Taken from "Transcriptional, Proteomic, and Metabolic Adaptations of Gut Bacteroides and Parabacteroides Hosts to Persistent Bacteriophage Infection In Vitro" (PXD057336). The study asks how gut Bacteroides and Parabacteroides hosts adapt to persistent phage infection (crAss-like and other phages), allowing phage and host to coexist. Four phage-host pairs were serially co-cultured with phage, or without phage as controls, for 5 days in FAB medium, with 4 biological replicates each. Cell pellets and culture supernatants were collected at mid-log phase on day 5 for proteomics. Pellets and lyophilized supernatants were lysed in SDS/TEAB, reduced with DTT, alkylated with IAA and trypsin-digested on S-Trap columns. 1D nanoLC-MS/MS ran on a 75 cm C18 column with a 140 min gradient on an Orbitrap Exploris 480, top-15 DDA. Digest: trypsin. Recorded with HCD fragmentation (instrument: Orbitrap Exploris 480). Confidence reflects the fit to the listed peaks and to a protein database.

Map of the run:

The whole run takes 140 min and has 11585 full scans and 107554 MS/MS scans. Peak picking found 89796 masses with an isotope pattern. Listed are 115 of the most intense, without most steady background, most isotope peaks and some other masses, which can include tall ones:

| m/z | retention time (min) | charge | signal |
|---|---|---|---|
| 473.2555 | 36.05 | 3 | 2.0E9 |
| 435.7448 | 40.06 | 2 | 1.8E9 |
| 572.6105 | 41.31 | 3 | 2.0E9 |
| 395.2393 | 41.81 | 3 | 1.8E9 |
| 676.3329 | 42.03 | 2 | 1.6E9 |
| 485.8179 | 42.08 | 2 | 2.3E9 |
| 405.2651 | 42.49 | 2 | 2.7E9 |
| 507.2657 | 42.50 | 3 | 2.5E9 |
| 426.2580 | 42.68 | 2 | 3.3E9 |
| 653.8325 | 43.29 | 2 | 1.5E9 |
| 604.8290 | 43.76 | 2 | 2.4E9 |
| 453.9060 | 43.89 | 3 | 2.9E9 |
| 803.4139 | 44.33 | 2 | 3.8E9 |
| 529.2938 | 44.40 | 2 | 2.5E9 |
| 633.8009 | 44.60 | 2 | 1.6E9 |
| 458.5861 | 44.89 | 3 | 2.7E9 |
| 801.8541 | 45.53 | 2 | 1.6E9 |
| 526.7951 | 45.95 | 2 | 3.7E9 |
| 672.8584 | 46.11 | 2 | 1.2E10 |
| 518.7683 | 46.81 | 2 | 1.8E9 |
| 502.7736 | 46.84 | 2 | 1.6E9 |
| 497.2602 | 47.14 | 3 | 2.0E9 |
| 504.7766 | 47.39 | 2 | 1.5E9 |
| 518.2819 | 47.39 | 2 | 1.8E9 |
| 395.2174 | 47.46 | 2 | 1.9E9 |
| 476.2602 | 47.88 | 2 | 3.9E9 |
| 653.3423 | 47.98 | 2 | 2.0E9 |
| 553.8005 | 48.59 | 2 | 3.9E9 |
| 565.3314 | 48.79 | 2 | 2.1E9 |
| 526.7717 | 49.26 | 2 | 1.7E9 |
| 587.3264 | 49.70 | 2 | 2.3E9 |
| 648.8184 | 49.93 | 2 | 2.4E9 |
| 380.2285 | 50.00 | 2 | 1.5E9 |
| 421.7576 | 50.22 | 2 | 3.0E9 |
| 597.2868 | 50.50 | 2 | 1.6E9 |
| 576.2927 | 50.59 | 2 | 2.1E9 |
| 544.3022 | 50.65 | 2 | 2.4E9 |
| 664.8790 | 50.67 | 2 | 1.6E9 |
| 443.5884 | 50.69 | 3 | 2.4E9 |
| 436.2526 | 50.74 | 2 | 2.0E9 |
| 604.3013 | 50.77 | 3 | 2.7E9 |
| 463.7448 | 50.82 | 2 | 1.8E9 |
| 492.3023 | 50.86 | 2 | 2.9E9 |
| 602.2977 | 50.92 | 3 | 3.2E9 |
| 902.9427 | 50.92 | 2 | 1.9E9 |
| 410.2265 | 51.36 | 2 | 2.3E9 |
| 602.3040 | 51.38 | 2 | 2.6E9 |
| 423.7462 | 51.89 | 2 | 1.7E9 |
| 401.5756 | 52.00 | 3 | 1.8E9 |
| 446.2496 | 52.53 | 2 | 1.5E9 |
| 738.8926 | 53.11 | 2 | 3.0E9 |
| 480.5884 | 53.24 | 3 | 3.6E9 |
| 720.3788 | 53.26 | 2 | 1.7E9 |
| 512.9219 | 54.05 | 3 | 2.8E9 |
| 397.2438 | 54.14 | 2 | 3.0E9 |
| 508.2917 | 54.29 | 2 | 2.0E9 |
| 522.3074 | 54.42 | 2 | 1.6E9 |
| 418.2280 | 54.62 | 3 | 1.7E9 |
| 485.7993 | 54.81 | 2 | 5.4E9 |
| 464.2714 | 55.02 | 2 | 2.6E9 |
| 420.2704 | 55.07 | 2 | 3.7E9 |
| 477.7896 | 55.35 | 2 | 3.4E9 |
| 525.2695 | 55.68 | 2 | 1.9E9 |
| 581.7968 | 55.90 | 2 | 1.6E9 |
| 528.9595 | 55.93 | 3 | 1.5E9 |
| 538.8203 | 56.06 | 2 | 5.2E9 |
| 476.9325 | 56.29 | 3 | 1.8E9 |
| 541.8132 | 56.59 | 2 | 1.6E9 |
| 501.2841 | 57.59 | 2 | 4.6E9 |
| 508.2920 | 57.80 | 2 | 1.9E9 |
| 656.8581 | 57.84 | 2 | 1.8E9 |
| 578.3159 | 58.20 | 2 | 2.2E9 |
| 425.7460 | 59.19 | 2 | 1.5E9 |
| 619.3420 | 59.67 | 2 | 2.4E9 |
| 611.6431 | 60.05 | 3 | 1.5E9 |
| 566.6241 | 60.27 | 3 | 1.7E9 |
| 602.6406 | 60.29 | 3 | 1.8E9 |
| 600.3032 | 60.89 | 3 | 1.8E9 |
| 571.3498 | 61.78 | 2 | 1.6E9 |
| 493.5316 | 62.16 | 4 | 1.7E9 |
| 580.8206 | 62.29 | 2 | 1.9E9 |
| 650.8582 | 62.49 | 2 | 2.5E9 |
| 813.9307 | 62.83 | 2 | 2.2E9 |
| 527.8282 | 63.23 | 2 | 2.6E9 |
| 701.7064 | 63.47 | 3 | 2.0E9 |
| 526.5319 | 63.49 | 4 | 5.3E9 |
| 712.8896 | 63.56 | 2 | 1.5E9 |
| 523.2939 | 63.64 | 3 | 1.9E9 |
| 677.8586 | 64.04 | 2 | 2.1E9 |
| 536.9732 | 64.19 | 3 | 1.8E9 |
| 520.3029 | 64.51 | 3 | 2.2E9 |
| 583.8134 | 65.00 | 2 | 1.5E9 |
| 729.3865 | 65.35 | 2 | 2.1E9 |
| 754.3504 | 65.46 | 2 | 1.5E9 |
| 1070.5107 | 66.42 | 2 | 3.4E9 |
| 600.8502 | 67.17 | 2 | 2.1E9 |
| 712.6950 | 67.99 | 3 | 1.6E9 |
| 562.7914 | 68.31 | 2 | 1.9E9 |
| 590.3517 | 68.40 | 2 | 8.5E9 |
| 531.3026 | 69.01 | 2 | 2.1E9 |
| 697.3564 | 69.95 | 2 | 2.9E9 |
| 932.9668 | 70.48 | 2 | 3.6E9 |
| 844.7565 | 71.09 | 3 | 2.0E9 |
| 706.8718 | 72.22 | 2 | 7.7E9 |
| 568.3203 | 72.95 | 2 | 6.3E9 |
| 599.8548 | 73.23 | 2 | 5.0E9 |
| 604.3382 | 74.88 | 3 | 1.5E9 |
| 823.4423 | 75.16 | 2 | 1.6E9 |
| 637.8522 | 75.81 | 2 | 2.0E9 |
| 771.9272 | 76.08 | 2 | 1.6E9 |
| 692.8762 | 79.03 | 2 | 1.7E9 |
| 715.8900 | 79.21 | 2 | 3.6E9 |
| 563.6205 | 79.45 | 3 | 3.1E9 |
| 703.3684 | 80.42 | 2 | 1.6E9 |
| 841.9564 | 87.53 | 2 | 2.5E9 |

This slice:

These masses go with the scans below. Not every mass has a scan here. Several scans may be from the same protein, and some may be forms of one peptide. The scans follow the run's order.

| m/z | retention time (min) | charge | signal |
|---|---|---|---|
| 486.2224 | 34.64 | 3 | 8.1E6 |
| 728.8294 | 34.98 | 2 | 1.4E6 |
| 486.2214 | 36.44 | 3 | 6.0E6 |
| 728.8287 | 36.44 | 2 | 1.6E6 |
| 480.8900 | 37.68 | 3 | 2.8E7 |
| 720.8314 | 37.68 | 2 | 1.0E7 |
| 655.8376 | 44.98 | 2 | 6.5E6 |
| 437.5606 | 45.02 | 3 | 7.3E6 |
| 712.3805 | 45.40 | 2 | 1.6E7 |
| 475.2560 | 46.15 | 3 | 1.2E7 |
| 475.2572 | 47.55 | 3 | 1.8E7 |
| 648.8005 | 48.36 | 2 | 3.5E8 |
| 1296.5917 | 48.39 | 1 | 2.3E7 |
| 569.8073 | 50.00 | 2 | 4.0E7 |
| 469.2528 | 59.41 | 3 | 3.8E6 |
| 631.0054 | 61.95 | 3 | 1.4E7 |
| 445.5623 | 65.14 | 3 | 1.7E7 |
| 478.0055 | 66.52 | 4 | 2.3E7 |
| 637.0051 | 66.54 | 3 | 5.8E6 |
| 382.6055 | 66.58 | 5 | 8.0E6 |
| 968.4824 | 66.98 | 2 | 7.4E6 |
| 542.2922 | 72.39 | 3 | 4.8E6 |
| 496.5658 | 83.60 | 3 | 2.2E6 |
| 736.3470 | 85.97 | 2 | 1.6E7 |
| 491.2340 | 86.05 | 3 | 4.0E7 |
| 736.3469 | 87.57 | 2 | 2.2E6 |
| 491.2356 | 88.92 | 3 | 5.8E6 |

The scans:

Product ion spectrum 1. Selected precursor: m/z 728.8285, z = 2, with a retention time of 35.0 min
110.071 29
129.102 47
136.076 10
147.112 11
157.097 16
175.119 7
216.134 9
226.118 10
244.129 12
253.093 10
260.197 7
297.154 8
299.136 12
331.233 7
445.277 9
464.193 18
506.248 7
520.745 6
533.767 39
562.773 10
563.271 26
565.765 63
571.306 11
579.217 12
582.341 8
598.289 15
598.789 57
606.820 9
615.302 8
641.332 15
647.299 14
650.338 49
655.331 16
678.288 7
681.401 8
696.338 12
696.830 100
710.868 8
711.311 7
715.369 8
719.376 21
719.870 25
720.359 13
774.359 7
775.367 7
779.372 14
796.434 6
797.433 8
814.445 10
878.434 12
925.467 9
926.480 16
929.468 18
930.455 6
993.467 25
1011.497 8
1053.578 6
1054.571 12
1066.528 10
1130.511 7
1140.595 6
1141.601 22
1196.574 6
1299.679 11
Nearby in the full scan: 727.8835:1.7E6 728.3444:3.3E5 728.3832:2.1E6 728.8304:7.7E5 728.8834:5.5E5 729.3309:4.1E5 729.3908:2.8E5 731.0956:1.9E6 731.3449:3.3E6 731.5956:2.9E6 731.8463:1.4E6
Leading candidate: YYHDVEKEAM[Oxidation]R
Conf.: near certain
Peak assignments: 110.071 [imm H] | 136.076 [imm Y] | 175.119 [y1] | 299.136 [a2] | 464.193 [b3] | 533.767 [y9-CH4SO 2+] | 565.765 [y9 2+] | 579.217 [b4] | 615.302 [y10-CH4SO 2+] | 647.299 [y10 2+] | 678.288 [b5] | 696.830 [prec-CH4SO 2+] | 715.369 [y6-CH4SO] | 779.372 [y6] | 814.445 [y7-CH4SO] | 878.434 [y7] | 929.468 [y8-CH4SO] | 993.467 [y8] | 1066.528 [y9-CH4SO]
Another precursor seems to contribute: GVSASKEDVHNAIK, 2+, precursor 727.88. Ions: 147.112 [y1] | 157.097 [b2] | 244.129 [b3] | 260.197 [y2] | 331.233 [y3] | 445.277 [y4] | 681.401 [y6] | 774.359 [b8] | 796.434 [y7] | 1140.595 [y10]

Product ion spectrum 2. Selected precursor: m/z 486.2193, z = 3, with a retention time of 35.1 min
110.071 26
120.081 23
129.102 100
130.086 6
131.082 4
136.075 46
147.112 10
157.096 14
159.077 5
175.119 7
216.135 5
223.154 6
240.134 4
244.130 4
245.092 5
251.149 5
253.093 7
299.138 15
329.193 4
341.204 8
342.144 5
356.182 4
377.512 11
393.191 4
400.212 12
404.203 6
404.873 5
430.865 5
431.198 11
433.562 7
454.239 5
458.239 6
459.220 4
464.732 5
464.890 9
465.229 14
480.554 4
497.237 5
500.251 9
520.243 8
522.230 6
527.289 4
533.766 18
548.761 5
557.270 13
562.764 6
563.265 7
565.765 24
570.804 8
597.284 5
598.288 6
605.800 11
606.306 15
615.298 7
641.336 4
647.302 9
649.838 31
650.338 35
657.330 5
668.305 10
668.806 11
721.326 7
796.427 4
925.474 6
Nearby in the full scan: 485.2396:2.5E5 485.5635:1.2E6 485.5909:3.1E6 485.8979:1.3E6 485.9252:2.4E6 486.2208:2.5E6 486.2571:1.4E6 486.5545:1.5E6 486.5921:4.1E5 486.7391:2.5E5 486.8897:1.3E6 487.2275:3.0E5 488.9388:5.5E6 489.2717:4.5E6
Same neutral mass as scan 1, in a different charge state and at about the same time. Recurring here: that scan's y1, y9 2+ and y10 2+.
Leading candidate: YYHDVEKEAM[Oxidation]R
Conf.: near certain
Peak assignments: 110.071 [imm H] | 136.075 [imm Y] | 175.119 [y1] | 299.138 [a2] | 329.193 [y3-CH4SO] | 377.512 [y9 3+] | 393.191 [y3] | 458.239 [y4-CH4SO] | 464.890 [prec-CH4SO 3+] | 465.229 [prec-CH4SO 3+ iso1] | 497.237 [y8 2+] | 522.230 [y4] | 533.766 [y9-CH4SO 2+] | 565.765 [y9 2+] | 615.298 [y10-CH4SO 2+] | 647.302 [y10 2+]

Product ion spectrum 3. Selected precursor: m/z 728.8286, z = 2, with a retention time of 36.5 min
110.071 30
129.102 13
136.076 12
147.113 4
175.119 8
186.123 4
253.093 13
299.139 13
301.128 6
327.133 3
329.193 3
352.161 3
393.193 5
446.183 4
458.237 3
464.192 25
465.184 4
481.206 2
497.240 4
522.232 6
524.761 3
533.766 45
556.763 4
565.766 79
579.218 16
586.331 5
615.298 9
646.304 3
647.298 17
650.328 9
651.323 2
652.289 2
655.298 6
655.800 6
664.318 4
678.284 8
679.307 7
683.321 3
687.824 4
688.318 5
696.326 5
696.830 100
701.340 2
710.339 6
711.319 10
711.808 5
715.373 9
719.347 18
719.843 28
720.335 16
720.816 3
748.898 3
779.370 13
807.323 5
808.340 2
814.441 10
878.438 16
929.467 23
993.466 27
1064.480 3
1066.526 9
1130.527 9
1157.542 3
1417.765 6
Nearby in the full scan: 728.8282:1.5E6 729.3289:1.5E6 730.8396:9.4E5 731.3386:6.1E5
Same precursor as scan 1. Shared peaks include scan 1's b4, b5, y1, y6, y7, y8, y9 2+ and y10 2+.
Leading candidate: YYHDVEKEAM[Oxidation]R
Conf.: near certain
Peak assignments: 110.071 [imm H] | 136.076 [imm Y] | 175.119 [y1] | 253.093 [internal HD] | 299.139 [a2] | 301.128 [internal YH] | 327.133 [b2] | 329.193 [y3-CH4SO] | 352.161 [internal HDV] | 393.193 [y3] | 446.183 [b3-H2O] | 458.237 [y4-CH4SO] | 464.192 [b3] | 481.206 [internal HDVE] | 497.240 [y8 2+] | 522.232 [y4] | 533.766 [y9-CH4SO 2+] | 556.763 [y9-H2O 2+] | 565.766 [y9 2+] | 579.218 [b4] | 586.331 [y5-CH4SO] | 615.298 [y10-CH4SO 2+] | 647.298 [y10 2+] | 650.328 [y5] | 678.284 [b5] | 696.830 [prec-CH4SO 2+] | 715.373 [y6-CH4SO] | 779.370 [y6] | 807.323 [b6] | 814.441 [y7-CH4SO] | 878.438 [y7] | 929.467 [y8-CH4SO] | 993.466 [y8] | 1064.480 [b8] | 1066.526 [y9-CH4SO] | 1130.527 [y9]

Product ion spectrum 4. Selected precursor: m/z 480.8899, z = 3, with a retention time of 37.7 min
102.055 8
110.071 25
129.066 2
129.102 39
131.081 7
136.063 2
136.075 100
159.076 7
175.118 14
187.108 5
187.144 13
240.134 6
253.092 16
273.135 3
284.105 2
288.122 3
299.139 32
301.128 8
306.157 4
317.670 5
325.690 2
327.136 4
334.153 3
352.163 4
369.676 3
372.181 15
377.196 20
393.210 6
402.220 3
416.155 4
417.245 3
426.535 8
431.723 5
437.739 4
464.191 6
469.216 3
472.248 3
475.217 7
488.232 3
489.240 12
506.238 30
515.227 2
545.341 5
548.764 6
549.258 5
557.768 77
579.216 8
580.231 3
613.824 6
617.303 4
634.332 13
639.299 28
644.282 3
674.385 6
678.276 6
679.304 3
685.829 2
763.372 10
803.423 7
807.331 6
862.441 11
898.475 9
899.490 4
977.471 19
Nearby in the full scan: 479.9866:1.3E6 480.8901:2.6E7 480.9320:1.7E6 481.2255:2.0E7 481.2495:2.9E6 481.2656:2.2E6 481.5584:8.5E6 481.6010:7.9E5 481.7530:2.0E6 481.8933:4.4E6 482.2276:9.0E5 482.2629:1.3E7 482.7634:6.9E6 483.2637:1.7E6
Relative to scan 2, the neutral mass is about 15.99 Da lighter. The peaks in common include scan 2's y1. Shifted by that mass, divided by the ion's charge: that scan's y3 to 377.196, y4 to 506.238, y8 2+ to 489.240, y9 2+ to 557.768, y9 3+ to 372.181.
Leading candidate: YYHDVEKEAMR
Conf.: near certain
Peak assignments: 102.055 [imm E] | 110.071 [imm H] | 136.075 [imm Y] | 175.118 [y1] | 253.092 [internal HD] | 273.135 [internal YH-CO] | 299.139 [a2] | 301.128 [internal YH] | 306.157 [y2] | 317.670 [y5 2+] | 327.136 [b2] | 352.163 [internal HDV] | 372.181 [y9 3+] | 377.196 [y3] | 416.155 [internal YHD] | 426.535 [y10 3+] | 431.723 [y7 2+] | 464.191 [b3] | 475.217 [prec-NH3 3+] | 488.232 [y4-H2O] | 489.240 [y8 2+] | 506.238 [y4] | 515.227 [internal YHDV] | 548.764 [y9-H2O 2+] | 549.258 [y9-NH3 2+] | 557.768 [y9 2+] | 579.216 [b4] | 617.303 [y5-NH3] | 634.332 [y5] | 639.299 [y10 2+] | 763.372 [y6] | 807.331 [b6] | 862.441 [y7] | 977.471 [y8]

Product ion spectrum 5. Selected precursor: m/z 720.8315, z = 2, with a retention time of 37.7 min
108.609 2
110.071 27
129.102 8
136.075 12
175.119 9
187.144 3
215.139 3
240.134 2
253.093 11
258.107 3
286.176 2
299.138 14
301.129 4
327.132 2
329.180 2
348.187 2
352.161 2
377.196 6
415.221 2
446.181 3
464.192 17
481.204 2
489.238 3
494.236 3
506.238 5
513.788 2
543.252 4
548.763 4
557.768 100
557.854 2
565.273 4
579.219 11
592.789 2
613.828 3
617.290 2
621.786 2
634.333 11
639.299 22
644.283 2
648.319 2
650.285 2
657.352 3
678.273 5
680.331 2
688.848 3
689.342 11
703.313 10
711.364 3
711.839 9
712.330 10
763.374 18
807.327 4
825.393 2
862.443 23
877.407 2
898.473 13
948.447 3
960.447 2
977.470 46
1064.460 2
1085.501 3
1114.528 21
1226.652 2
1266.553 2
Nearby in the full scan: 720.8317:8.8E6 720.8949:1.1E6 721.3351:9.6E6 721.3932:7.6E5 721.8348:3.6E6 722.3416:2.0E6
The same neutral mass as scan 4, in a different charge state and at about the same time. The peaks in common include scan 4's y4, y5, y6, y7, y8, y8 2+, y9 2+ and y10 2+.
Leading candidate: YYHDVEKEAMR
Conf.: near certain
Peak assignments: 110.071 [imm H] | 136.075 [imm Y] | 175.119 [y1] | 253.093 [internal HD] | 299.138 [a2] | 301.129 [internal YH] | 327.132 [b2] | 329.180 [internal KEA] | 352.161 [internal HDV] | 377.196 [y3] | 446.181 [b3-H2O] | 464.192 [b3] | 481.204 [internal HDVE] | 489.238 [y8 2+] | 506.238 [y4] | 548.763 [y9-H2O 2+] | 557.768 [y9 2+] | 579.219 [b4] | 634.333 [y5] | 639.299 [y10 2+] | 763.374 [y6] | 807.327 [b6] | 862.443 [y7] | 960.447 [y8-NH3] | 977.470 [y8] | 1064.460 [b8] | 1114.528 [y9] | 1266.553 [b10]

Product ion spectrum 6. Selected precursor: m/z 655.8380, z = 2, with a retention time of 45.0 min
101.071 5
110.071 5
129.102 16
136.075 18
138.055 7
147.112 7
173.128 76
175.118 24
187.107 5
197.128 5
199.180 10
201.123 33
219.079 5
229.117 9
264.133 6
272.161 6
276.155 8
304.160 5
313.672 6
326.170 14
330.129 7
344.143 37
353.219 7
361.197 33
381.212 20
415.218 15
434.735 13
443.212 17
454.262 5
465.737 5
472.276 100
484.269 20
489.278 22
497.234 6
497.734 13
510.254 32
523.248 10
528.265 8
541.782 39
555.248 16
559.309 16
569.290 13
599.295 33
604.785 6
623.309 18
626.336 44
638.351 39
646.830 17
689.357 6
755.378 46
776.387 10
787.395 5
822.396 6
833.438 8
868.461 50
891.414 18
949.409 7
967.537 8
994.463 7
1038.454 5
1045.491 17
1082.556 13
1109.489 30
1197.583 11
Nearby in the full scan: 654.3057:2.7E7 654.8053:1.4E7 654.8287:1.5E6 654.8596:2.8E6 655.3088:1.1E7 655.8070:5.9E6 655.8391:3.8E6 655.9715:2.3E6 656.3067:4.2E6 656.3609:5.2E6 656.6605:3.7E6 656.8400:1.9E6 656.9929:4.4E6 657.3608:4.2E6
Leading candidate: IDDVLEHGKER
Conf.: near certain
Peak assignments: 110.071 [imm H] | 175.118 [y1] | 201.123 [a2] | 229.117 [b2] | 304.160 [y2] | 313.672 [y5 2+] | 330.129 [internal DDV] | 344.143 [b3] | 415.218 [a4] | 434.735 [y7 2+] | 443.212 [b4] | 484.269 [y8 2+] | 489.278 [y4] | 541.782 [y9 2+] | 599.295 [y10 2+] | 626.336 [y5] | 646.830 [prec-H2O 2+] | 755.378 [y6] | 822.396 [b7] | 868.461 [y7] | 967.537 [y8] | 1082.556 [y9] | 1197.583 [y10]

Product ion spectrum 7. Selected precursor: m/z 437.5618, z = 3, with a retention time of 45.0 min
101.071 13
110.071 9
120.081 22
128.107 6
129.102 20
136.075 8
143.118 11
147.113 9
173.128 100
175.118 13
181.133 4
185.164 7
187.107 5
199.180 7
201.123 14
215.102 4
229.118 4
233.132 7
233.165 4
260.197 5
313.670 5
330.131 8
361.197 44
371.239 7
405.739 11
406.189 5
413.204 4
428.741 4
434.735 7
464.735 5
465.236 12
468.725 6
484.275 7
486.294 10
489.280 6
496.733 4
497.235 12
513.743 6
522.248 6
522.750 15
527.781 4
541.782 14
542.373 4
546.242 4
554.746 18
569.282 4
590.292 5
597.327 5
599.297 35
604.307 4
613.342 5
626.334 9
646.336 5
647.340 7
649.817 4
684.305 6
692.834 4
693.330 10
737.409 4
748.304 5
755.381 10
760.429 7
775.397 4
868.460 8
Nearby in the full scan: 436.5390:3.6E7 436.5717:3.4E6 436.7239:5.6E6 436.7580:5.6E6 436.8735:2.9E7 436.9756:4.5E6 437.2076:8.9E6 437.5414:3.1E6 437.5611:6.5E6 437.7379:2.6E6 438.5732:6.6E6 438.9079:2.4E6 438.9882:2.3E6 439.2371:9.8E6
Same neutral mass as scan 6, in a different charge state and at about the same time. Recurring here: that scan's y5, y5 2+, y6, y7, y7 2+, y8 2+, y9 2+ and y10 2+.
Leading candidate: IDDVLEHGKER
Conf.: near certain
Peak assignments: 110.071 [imm H] | 175.118 [y1] | 201.123 [a2] | 229.118 [b2] | 313.670 [y5 2+] | 330.131 [internal DDV] | 434.735 [y7 2+] | 484.275 [y8 2+] | 489.280 [y4] | 541.782 [y9 2+] | 590.292 [y10-H2O 2+] | 599.297 [y10 2+] | 626.334 [y5] | 755.381 [y6] | 868.460 [y7]

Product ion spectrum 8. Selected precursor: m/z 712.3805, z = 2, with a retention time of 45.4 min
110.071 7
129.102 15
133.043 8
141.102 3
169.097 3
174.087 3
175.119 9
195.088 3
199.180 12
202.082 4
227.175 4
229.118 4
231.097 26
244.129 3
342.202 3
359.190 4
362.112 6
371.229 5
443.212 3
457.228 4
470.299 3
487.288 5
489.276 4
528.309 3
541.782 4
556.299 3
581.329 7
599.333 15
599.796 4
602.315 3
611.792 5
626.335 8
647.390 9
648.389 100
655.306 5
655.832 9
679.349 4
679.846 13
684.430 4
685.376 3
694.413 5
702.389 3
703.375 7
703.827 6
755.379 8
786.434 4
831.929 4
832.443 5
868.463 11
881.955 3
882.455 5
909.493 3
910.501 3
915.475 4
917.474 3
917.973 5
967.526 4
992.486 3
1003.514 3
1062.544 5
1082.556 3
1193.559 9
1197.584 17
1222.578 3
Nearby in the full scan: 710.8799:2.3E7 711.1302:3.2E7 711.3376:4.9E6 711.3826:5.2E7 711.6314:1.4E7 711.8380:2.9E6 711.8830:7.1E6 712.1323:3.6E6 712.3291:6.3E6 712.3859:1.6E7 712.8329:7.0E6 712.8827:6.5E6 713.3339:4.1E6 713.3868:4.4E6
Against scan 7, the neutral mass is about 113.08 Da heavier. Recurring here: that scan's y1, y4, y5, y6, y7 and y9 2+. Shifted by that mass, divided by the ion's charge: scan 7's b2 to 342.202 (b3 here), y10 2+ to 655.832 (y11 2+ here).
Leading candidate: IIDDVLEHGKER
Conf.: near certain
Peak assignments: 110.071 [imm H] | 175.119 [y1] | 199.180 [a2] | 227.175 [b2] | 342.202 [b3] | 443.212 [internal IDDV] | 457.228 [b4] | 489.276 [y4] | 541.782 [y9 2+] | 556.299 [b5] | 626.335 [y5] | 655.832 [y11 2+] | 703.375 [prec-H2O 2+] | 755.379 [y6] | 868.463 [y7] | 917.474 [b8-H2O] | 967.526 [y8] | 1082.556 [y9] | 1197.584 [y10]
Another precursor seems to contribute: NSC[Carbamidomethyl]FEALDKKPD, 2+, precursor 712.33. Ions: 202.082 [b2] | 231.097 [y2] | 359.190 [y3] | 362.112 [b3] | 487.288 [y4] | 602.315 [y5] | 786.434 [y7] | 915.475 [y8] | 1062.544 [y9] | 1193.559 [b10] | 1222.578 [y10]

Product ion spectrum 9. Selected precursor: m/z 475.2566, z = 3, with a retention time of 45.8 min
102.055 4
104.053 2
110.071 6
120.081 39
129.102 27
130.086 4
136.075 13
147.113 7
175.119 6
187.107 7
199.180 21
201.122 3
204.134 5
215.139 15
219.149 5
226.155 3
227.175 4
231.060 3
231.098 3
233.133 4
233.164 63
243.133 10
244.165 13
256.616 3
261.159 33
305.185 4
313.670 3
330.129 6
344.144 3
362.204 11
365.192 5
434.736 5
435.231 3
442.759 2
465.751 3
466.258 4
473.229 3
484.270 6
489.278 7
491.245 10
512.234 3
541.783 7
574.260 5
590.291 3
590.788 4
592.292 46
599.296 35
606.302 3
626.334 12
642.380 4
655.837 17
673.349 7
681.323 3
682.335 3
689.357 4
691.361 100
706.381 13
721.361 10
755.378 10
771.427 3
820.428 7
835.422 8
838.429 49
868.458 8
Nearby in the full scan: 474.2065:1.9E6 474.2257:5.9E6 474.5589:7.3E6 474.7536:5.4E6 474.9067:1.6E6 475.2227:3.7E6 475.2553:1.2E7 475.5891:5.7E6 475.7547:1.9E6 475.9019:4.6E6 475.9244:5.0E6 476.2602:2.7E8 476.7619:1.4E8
Same neutral mass as scan 8, in a different charge state and at about the same time. Shared peaks include scan 8's b2, y1, y4, y5, y6, y7, y9 2+ and y11 2+.
Leading candidate: IIDDVLEHGKER
Conf.: near certain
Peak assignments: 102.055 [imm E] | 110.071 [imm H] | 175.119 [y1] | 199.180 [a2] | 227.175 [b2] | 313.670 [y5 2+] | 330.129 [internal DDV] | 344.144 [internal IDD] | 434.736 [y7 2+] | 484.270 [y8 2+] | 489.278 [y4] | 541.783 [y9 2+] | 590.291 [y10-H2O 2+] | 590.788 [y10-NH3 2+] | 599.296 [y10 2+] | 626.334 [y5] | 655.837 [y11 2+] | 755.378 [y6] | 868.458 [y7]

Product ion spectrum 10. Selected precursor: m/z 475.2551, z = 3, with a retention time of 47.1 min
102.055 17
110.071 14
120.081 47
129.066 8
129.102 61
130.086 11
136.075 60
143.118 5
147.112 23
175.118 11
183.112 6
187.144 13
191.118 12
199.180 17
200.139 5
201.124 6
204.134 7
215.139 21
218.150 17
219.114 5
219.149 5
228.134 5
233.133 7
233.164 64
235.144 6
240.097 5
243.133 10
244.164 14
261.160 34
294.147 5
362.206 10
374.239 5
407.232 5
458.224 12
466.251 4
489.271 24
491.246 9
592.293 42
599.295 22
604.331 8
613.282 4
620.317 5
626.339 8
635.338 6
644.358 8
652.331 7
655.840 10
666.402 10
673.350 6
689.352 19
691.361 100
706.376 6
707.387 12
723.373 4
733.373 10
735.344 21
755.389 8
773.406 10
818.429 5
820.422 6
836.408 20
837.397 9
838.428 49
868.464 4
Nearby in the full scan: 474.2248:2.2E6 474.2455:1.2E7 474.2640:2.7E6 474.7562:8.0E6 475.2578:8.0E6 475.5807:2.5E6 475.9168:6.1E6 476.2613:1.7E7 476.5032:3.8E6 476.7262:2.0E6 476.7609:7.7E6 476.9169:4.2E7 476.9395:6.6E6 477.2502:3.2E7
Same neutral mass as scan 8, at another charge, but 2 min later. The peaks in common include scan 8's y1, y4, y5, y6, y7 and y11 2+.
Leading candidate: IIDDVLEHGKER
Conf.: very likely
Peak assignments: 102.055 [imm E] | 110.071 [imm H] | 175.118 [y1] | 199.180 [a2] | 489.271 [y4] | 599.295 [y10 2+] | 626.339 [y5] | 655.840 [y11 2+] | 755.389 [y6] | 868.464 [y7]

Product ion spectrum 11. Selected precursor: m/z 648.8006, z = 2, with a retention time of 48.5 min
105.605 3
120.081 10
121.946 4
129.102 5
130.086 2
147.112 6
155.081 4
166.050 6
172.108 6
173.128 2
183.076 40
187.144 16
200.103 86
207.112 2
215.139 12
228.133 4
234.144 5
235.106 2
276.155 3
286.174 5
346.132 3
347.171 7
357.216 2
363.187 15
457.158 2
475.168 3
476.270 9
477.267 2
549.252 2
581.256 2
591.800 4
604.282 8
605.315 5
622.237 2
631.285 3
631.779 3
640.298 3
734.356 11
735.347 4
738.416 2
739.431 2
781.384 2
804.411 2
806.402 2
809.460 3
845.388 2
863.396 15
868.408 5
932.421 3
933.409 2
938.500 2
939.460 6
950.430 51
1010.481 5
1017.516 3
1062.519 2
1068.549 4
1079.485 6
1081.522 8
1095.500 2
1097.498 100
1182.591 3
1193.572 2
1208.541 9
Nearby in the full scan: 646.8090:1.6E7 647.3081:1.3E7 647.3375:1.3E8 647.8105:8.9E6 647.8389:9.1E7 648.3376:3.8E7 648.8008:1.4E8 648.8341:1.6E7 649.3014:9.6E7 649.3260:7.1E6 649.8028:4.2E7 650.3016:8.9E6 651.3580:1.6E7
Leading candidate: AQFSEEELSEK
Conf.: near certain
Peak assignments: 120.081 [imm F] | 129.102 [y1-H2O] | 130.086 [y1-NH3] | 147.112 [y1] | 172.108 [a2] | 183.076 [b2-NH3] | 200.103 [b2] | 207.112 [internal FS-CO] | 235.106 [internal FS] | 276.155 [y2] | 347.171 [b3] | 363.187 [y3] | 475.168 [internal SEEE] | 476.270 [y4] | 549.252 [y9 2+] | 604.282 [y10-H2O 2+] | 605.315 [y5] | 734.356 [y6] | 845.388 [y7-H2O] | 863.396 [y7] | 932.421 [y8-H2O] | 933.409 [y8-NH3] | 950.430 [y8] | 1079.485 [y9-H2O] | 1097.498 [y9]
Another precursor seems to contribute: TLAAASSLGM[Oxidation]TEK, 2+, precursor 648.33. Ions: 215.139 [b2] | 286.174 [b3] | 357.216 [b4] | 581.256 [y5] | 868.408 [y8] | 1010.481 [y10] | 1081.522 [y11]

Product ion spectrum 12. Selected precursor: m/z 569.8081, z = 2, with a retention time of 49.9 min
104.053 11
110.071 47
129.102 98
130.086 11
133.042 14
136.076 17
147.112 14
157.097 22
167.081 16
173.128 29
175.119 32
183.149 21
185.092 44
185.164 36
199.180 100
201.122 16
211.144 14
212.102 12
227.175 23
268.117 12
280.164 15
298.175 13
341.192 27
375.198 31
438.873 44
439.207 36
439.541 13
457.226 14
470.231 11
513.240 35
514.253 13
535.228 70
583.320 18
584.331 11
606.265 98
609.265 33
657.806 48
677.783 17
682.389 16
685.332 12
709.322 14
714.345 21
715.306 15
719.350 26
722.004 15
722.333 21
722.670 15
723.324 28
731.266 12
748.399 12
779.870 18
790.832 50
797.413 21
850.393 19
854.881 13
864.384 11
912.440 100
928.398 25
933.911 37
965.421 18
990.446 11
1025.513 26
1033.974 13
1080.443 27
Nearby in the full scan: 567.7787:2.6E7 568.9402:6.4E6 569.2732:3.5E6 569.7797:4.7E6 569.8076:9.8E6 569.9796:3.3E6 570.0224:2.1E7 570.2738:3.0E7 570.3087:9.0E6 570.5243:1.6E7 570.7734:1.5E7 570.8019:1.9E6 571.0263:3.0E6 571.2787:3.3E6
Against scan 8, the neutral mass is about 285.14 Da lighter. The peaks in common include that scan's b2 and b4. Shifted by that mass: that scan's y5 to 341.192 (y3 here), y6 to 470.231 (y4 here), y7 to 583.320 (y5 here), y8 to 682.389 (y6 here), y9 to 797.413 (y7 here).
Leading candidate: IIDDVLEHGK
Conf.: near certain
Peak assignments: 110.071 [imm H] | 129.102 [y1-H2O] | 130.086 [y1-NH3] | 147.112 [y1] | 199.180 [a2] | 227.175 [b2] | 341.192 [y3] | 457.226 [b4] | 470.231 [y4] | 583.320 [y5] | 682.389 [y6] | 797.413 [y7] | 912.440 [y8] | 1025.513 [y9]
Another precursor seems to contribute: IPSISAKPEHHDDMLAC[Carbamidomethyl]AER, 4+, precursor 570.02. Ions: 175.119 [y1] | 211.144 [b2] | 298.175 [b3] | 375.198 [y3] | 535.228 [y4] | 606.265 [y5] | 719.350 [y6] | 850.393 [y7] | 965.421 [y8] | 1080.443 [y9]

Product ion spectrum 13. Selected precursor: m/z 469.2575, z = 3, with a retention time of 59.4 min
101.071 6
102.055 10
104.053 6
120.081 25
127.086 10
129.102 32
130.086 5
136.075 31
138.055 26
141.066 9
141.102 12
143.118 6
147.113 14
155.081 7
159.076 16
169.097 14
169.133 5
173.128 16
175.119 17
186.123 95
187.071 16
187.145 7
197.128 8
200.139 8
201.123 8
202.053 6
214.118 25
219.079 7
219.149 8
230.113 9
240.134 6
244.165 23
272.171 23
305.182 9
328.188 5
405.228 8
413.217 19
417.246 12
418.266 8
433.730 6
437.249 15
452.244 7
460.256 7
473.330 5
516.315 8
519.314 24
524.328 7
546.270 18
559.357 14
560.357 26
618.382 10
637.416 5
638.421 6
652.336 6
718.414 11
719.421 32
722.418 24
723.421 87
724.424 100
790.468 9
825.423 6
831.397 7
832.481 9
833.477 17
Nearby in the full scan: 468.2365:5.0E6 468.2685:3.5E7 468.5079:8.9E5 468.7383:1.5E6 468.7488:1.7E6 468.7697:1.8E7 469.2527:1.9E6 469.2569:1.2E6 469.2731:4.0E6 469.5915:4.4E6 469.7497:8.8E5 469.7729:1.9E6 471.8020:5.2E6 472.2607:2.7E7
Leading candidate: GETQSLATVTLGTK
Conf.: very likely
Peak assignments: 101.071 [imm Q] | 102.055 [imm E] | 129.102 [y1-H2O] | 130.086 [y1-NH3] | 147.113 [y1] | 159.076 [a2] | 187.071 [b2] | 201.123 [y4-NH3 2+] | 305.182 [y3] | 418.266 [y4] | 519.314 [y5] | 618.382 [y6] | 790.468 [y8]

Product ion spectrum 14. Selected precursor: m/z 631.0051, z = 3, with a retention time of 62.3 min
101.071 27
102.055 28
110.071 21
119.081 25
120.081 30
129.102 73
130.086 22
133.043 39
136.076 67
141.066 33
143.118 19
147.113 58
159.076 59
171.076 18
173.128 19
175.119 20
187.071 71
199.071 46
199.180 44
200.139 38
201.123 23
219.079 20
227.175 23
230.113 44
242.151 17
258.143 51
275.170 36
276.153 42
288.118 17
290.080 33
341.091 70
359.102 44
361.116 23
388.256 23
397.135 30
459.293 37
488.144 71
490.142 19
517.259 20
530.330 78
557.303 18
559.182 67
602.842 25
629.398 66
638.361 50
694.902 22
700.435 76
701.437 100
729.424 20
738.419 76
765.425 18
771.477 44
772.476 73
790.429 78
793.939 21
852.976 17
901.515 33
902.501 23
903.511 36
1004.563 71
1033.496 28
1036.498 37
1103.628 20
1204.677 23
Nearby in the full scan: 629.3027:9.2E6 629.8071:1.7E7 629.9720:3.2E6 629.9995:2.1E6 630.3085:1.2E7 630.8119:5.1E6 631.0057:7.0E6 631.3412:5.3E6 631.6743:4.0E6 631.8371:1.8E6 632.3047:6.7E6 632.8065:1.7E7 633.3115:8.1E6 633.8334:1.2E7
Against scan 13, this peptide measures about 485.24 Da heavier. Shared peaks include scan 13's b2 and y1. Moved by the same mass: that scan's y3 to 790.429 (y7 here), y4 to 903.511 (y8 here), y5 to 1004.563 (y9 here), y6 to 1103.628 (y10 here).
Leading candidate: GETQSLATVTLGTKLDEK
Conf.: near certain
Peak assignments: 101.071 [imm Q] | 102.055 [imm E] | 129.102 [y1-H2O] | 130.086 [y1-NH3] | 147.113 [y1] | 159.076 [a2] | 187.071 [b2] | 258.143 [y2-H2O] | 276.153 [y2] | 288.118 [b3] | 602.842 [y11 2+] | 638.361 [y12 2+] | 694.902 [y13 2+] | 738.419 [y14 2+] | 790.429 [y7] | 793.939 [y15-NH3 2+] | 852.976 [y16 2+] | 903.511 [y8] | 1004.563 [y9] | 1103.628 [y10] | 1204.677 [y11]

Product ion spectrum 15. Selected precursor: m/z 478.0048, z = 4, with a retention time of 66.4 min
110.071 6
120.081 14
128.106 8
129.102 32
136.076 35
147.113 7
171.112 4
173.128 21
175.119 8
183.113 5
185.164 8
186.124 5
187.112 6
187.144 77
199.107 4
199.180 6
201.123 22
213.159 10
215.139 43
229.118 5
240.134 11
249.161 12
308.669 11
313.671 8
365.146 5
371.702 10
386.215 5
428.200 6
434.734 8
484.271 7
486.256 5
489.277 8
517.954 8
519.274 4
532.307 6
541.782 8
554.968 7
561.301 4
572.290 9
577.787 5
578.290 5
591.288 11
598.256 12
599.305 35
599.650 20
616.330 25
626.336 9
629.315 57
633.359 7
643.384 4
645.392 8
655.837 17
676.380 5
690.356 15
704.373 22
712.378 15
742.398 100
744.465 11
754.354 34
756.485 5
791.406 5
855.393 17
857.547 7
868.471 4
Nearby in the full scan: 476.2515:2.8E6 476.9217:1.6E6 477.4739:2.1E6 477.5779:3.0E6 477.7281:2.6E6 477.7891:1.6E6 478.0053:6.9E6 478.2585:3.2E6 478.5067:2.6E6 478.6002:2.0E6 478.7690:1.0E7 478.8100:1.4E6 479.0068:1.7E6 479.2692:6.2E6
Relative to scan 9, this peptide measures about 485.24 Da heavier. Shared peaks include that scan's y4, y5, y5 2+, y7, y7 2+, y8 2+, y9 2+ and y11 2+.
Leading candidate: LDEKIIDDVLEHGKER
Conf.: near certain
Peak assignments: 110.071 [imm H] | 175.119 [y1] | 201.123 [a2] | 229.118 [b2] | 313.671 [y5 2+] | 434.734 [y7 2+] | 484.271 [y8 2+] | 486.256 [b4] | 489.277 [y4] | 517.954 [y13 3+] | 541.782 [y9 2+] | 626.336 [y5] | 655.837 [y11 2+] | 712.378 [y12 2+] | 868.471 [y7]

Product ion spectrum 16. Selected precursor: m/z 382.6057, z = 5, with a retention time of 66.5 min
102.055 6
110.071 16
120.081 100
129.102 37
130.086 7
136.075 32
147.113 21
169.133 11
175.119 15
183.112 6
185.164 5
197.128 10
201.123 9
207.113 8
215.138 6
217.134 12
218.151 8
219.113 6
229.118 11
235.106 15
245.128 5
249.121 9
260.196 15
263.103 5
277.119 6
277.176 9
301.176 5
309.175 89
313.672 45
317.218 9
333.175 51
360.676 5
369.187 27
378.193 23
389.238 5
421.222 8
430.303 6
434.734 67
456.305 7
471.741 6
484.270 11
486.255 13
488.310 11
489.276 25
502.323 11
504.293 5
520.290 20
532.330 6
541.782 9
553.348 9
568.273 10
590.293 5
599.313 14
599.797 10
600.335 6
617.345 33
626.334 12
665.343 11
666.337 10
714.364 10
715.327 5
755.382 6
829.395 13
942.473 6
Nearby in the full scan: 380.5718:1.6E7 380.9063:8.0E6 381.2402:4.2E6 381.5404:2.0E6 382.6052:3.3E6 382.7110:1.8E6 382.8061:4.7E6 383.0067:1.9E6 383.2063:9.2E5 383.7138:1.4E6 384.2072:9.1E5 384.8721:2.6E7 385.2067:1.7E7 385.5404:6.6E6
Same neutral mass as scan 15, at another charge and at about the same time. Recurring here: that scan's b4, y1, y4, y5, y5 2+, y7 2+, y8 2+ and y9 2+.
Leading candidate: LDEKIIDDVLEHGKER
Conf.: near certain
Peak assignments: 102.055 [imm E] | 110.071 [imm H] | 175.119 [y1] | 201.123 [a2] | 229.118 [b2] | 313.672 [y5 2+] | 369.187 [y6-H2O 2+] | 378.193 [y6 2+] | 434.734 [y7 2+] | 471.741 [b8 2+] | 484.270 [y8 2+] | 486.255 [b4] | 489.276 [y4] | 541.782 [y9 2+] | 590.293 [y10-H2O 2+] | 599.313 [y15 3+] | 626.334 [y5] | 755.382 [y6] | 942.473 [b8]

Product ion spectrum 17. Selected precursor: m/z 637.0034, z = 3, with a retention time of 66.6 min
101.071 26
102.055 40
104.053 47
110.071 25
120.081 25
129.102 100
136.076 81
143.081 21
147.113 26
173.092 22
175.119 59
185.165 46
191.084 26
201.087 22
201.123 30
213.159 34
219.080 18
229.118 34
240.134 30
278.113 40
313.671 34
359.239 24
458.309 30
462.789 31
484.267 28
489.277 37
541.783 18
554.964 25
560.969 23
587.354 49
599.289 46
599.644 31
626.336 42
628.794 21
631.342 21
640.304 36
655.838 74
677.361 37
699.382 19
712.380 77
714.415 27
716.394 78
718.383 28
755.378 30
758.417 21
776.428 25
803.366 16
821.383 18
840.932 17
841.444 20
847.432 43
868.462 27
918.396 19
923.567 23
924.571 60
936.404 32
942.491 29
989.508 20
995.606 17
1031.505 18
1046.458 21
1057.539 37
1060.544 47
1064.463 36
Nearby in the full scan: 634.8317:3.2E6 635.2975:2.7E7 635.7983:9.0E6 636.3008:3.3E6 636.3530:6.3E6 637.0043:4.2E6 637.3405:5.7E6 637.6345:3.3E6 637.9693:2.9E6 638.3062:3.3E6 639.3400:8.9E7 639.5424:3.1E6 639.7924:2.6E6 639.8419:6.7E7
Same neutral mass as scan 15, at another charge and at about the same time. Recurring here: scan 15's y4, y5, y5 2+, y7, y8 2+, y9 2+, y11 2+ and y12 2+.
Leading candidate: LDEKIIDDVLEHGKER
Conf.: near certain
Peak assignments: 102.055 [imm E] | 110.071 [imm H] | 175.119 [y1] | 201.123 [a2] | 229.118 [b2] | 313.671 [y5 2+] | 484.267 [y8 2+] | 489.277 [y4] | 541.783 [y9 2+] | 560.969 [y14 3+] | 626.336 [y5] | 655.838 [y11 2+] | 712.380 [y12 2+] | 755.378 [y6] | 776.428 [y13 2+] | 868.462 [y7]
Another precursor seems to contribute: ETGRVDYDQMEEVALR, 3+, precursor 637.63. Ions: 359.239 [y3] | 458.309 [y4] | 587.354 [y5] | 716.394 [y6] | 821.383 [b7] | 847.432 [y7] | 936.404 [b8] | 1064.463 [b9]

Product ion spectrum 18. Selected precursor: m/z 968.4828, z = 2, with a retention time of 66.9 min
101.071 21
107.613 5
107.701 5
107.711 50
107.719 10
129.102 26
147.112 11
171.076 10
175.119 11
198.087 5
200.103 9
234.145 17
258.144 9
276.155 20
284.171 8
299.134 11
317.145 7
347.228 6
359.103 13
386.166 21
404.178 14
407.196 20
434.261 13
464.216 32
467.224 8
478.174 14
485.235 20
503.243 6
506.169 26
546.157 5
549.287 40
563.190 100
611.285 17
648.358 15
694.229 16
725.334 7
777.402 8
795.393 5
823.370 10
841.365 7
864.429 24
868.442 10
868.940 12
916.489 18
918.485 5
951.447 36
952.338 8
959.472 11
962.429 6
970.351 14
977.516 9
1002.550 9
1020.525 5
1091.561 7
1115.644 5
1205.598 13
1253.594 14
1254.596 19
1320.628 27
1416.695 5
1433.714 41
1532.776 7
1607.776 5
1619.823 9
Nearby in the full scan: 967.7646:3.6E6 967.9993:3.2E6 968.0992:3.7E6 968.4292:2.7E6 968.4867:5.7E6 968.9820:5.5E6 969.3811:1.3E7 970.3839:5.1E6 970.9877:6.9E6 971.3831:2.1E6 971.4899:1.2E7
Leading candidate: STQSVLDNNLSEVNSISK isolated at M+1
Conf.: very likely
Peak assignments: 101.071 [imm Q] | 129.102 [y1-H2O] | 147.112 [y1] | 171.076 [b2-H2O] | 234.145 [y2] | 299.134 [b3-H2O] | 317.145 [b3] | 347.228 [y3] | 386.166 [b4-H2O] | 404.178 [b4] | 434.261 [y4] | 485.235 [b5-H2O] | 503.243 [b5] | 959.472 [prec-NH3 2+]

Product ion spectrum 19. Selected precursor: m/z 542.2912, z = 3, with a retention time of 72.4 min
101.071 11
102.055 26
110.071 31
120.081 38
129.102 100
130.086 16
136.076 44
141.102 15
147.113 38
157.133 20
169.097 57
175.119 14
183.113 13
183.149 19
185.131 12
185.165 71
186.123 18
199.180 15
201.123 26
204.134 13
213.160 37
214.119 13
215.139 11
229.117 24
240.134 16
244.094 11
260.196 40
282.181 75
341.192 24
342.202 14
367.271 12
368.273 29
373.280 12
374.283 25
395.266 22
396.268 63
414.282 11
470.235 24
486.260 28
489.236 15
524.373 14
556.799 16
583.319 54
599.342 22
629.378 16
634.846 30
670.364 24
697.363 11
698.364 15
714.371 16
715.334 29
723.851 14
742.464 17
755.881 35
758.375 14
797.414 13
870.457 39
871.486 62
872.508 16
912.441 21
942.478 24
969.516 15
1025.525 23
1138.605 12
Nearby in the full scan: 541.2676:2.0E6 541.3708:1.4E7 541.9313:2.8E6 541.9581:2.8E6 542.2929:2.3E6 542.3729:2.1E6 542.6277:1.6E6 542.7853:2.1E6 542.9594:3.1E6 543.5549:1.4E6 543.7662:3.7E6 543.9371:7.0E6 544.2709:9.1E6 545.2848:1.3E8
Leading candidate: LDEKIIDDVLEHGK isolated at M+1
Conf.: near certain
Peak assignments: 102.055 [imm E] | 110.071 [imm H] | 129.102 [y1-H2O] | 130.086 [y1-NH3] | 147.113 [y1] | 186.123 [y2-H2O] | 201.123 [a2] | 204.134 [y2] | 229.117 [b2] | 341.192 [y3] | 342.202 [internal IID] | 470.235 [y4] | 486.260 [b4] | 583.319 [y5] | 599.342 [b5] | 797.414 [y7] | 912.441 [y8] | 942.478 [b8] | 1025.525 [y9] | 1138.605 [y10]

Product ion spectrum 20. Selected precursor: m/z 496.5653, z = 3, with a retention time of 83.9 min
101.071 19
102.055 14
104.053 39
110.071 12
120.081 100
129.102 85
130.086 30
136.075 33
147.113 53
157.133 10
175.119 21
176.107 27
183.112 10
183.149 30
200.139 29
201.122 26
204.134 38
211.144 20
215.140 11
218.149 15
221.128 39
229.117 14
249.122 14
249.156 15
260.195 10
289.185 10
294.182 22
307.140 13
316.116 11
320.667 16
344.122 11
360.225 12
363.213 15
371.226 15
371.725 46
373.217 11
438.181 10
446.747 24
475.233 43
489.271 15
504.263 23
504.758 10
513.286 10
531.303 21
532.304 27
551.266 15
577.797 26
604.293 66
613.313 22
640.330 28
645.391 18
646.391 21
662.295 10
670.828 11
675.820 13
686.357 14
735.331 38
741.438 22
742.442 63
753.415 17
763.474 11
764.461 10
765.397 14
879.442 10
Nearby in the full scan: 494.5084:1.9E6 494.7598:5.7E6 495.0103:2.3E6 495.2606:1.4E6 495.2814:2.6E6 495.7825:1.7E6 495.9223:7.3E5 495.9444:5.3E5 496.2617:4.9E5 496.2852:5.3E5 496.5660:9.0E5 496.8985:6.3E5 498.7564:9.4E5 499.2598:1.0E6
Leading candidate: M[Oxidation]DAFDAIREEFK
Conf.: near certain
Peak assignments: 102.055 [imm E] | 104.053 [imm M] | 120.081 [imm F] | 129.102 [y1-H2O] | 130.086 [y1-NH3] | 147.113 [y1] | 294.182 [y2] | 446.747 [y7 2+] | 475.233 [prec-CH4SO 3+] | 504.263 [y8 2+] | 577.797 [y9 2+] | 613.313 [y10 2+] | 662.295 [b11-H2O 2+] | 670.828 [y11 2+]

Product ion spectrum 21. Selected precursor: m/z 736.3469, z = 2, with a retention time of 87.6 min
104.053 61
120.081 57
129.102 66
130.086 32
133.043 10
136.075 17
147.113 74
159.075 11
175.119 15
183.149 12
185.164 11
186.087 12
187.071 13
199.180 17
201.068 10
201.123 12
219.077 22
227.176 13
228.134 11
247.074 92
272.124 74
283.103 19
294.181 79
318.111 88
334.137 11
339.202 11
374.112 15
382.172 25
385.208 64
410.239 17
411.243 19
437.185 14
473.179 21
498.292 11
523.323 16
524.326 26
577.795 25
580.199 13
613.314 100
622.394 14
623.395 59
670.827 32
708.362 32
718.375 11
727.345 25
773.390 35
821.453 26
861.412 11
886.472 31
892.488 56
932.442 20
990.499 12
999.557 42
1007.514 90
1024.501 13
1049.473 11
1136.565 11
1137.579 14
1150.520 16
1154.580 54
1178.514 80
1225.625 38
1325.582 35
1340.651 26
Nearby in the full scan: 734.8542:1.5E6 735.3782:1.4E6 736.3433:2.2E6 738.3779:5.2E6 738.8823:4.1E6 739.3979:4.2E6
Against scan 20, this peptide measures about 15.99 Da lighter. The peaks in common include scan 20's y1, y2, y9 2+, y10 2+ and y11 2+.
Leading candidate: MDAFDAIREEFK
Conf.: near certain
Peak assignments: 104.053 [imm M] | 120.081 [imm F] | 129.102 [y1-H2O] | 130.086 [y1-NH3] | 147.113 [y1] | 159.075 [internal DA-CO] | 187.071 [internal DA] | 219.077 [a2] | 247.074 [b2] | 294.181 [y2] | 318.111 [b3] | 334.137 [internal DAF] | 577.795 [y9 2+] | 613.314 [y10 2+] | 670.827 [y11 2+] | 708.362 [y5] | 727.345 [prec-H2O 2+] | 821.453 [y6] | 892.488 [y7] | 1007.514 [y8] | 1049.473 [b9] | 1136.565 [y9-H2O] | 1150.520 [a10] | 1154.580 [y9] | 1178.514 [b10] | 1225.625 [y10] | 1325.582 [b11] | 1340.651 [y11]

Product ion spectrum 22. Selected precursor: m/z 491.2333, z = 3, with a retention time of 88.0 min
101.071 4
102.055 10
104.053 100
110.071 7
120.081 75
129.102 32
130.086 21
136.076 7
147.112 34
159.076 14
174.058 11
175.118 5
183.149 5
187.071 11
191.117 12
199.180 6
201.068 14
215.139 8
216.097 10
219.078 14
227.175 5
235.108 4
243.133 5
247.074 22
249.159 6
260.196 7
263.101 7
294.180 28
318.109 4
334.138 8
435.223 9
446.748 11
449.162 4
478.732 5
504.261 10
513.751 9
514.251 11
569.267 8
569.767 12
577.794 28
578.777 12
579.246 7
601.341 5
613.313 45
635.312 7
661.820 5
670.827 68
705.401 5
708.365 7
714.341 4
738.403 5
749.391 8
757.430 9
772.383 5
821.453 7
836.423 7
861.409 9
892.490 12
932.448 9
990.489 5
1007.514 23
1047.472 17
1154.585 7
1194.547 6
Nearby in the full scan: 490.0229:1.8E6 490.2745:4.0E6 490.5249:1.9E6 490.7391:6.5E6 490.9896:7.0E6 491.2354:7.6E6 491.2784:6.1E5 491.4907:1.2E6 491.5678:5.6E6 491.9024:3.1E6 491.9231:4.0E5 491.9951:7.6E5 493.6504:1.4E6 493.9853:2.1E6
Same neutral mass as scan 21, in a different charge state and at about the same time. Recurring here: scan 21's y5, y6, y7, y8, y9, y9 2+, y10 2+ and y11 2+.
Leading candidate: MDAFDAIREEFK
Conf.: near certain
Peak assignments: 102.055 [imm E] | 104.053 [imm M] | 120.081 [imm F] | 129.102 [y1-H2O] | 130.086 [y1-NH3] | 147.112 [y1] | 159.076 [internal DA-CO] | 187.071 [internal DA] | 219.078 [a2] | 235.108 [internal FD-CO] | 247.074 [b2] | 263.101 [internal FD] | 294.180 [y2] | 318.109 [b3] | 334.138 [internal DAF] | 446.748 [y7 2+] | 449.162 [internal DAFD] | 504.261 [y8 2+] | 577.794 [y9 2+] | 613.313 [y10 2+] | 661.820 [y11-H2O 2+] | 670.827 [y11 2+] | 708.365 [y5] | 821.453 [y6] | 892.490 [y7] | 990.489 [y8-NH3] | 1007.514 [y8] | 1154.585 [y9]

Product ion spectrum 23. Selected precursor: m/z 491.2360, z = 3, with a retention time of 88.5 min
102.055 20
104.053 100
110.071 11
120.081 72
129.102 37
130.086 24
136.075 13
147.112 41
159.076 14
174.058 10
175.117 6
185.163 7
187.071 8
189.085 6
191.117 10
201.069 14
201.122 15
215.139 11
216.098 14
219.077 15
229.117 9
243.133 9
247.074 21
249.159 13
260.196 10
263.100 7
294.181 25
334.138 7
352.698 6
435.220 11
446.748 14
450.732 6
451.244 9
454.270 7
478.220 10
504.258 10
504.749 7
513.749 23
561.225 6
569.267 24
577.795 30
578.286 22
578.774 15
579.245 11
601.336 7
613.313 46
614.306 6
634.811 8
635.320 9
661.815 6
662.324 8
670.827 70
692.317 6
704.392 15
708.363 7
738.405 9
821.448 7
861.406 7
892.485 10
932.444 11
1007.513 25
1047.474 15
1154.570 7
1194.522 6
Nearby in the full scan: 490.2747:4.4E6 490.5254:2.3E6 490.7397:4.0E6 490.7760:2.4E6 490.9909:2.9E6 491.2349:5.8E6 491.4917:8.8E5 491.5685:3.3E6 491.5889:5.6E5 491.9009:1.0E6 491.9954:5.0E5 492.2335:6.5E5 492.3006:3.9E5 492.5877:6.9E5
Same neutral mass as scan 21, in a different charge state. Shared peaks include that scan's y2, y5, y6, y7, y8, y9 2+, y10 2+ and y11 2+.
Leading candidate: MDAFDAIREEFK
Conf.: near certain
Peak assignments: 102.055 [imm E] | 104.053 [imm M] | 120.081 [imm F] | 129.102 [y1-H2O] | 130.086 [y1-NH3] | 147.112 [y1] | 159.076 [internal DA-CO] | 187.071 [internal DA] | 219.077 [a2] | 247.074 [b2] | 263.100 [internal FD] | 294.181 [y2] | 334.138 [internal DAF] | 446.748 [y7 2+] | 504.258 [y8 2+] | 577.795 [y9 2+] | 613.313 [y10 2+] | 661.815 [y11-H2O 2+] | 670.827 [y11 2+] | 708.363 [y5] | 821.448 [y6] | 892.485 [y7] | 1007.513 [y8]

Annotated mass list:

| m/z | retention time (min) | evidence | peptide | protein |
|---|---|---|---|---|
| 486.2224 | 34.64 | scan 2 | YYHDVEKEAM[Oxidation]R | pnp |
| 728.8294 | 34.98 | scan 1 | YYHDVEKEAM[Oxidation]R | pnp |
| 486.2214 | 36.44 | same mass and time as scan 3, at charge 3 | YYHDVEKEAM[Oxidation]R | pnp |
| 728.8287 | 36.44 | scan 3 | YYHDVEKEAM[Oxidation]R | pnp |
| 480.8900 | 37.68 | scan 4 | YYHDVEKEAMR | pnp |
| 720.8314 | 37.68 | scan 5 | YYHDVEKEAMR | pnp |
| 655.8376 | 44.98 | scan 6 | IDDVLEHGKER | pnp |
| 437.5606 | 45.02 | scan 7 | IDDVLEHGKER | pnp |
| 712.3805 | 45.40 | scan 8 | IIDDVLEHGKER | pnp |
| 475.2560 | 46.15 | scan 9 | IIDDVLEHGKER | pnp |
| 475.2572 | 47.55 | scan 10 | IIDDVLEHGKER | pnp |
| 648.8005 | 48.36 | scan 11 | AQFSEEELSEK | pnp |
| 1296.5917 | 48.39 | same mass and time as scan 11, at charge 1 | AQFSEEELSEK | pnp |
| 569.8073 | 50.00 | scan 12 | IIDDVLEHGK | pnp |
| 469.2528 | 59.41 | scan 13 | GETQSLATVTLGTK | pnp |
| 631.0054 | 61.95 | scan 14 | GETQSLATVTLGTKLDEK | pnp |
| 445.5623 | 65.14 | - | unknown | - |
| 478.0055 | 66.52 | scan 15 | LDEKIIDDVLEHGKER | pnp |
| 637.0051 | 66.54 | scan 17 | LDEKIIDDVLEHGKER | pnp |
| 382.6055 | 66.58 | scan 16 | LDEKIIDDVLEHGKER | pnp |
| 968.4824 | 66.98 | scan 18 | STQSVLDNNLSEVNSISK isolated at M+1 | Serine--tRNA ligase (A0A412P6T2) |
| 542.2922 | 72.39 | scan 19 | LDEKIIDDVLEHGK isolated at M+1 | pnp |
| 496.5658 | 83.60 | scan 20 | M[Oxidation]DAFDAIREEFK | pnp |
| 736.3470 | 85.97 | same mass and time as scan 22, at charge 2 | MDAFDAIREEFK | pnp |
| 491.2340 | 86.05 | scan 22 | MDAFDAIREEFK | pnp |
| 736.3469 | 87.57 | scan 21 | MDAFDAIREEFK | pnp |
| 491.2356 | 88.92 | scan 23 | MDAFDAIREEFK | pnp |

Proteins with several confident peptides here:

- Scans 1, 2, 3, 4, 5, 6, 7, 8, 9, 10, 11, 12, 13, 14, 15, 16, 17, 19, 20, 21, 22 and 23: 10 peptides of Polyribonucleotide nucleotidyltransferase (pnp, A0A414L5L5, Bacteroides intestinalis). These scans cover residues 271-293, 300-310 and 350-379 of its 714 residues.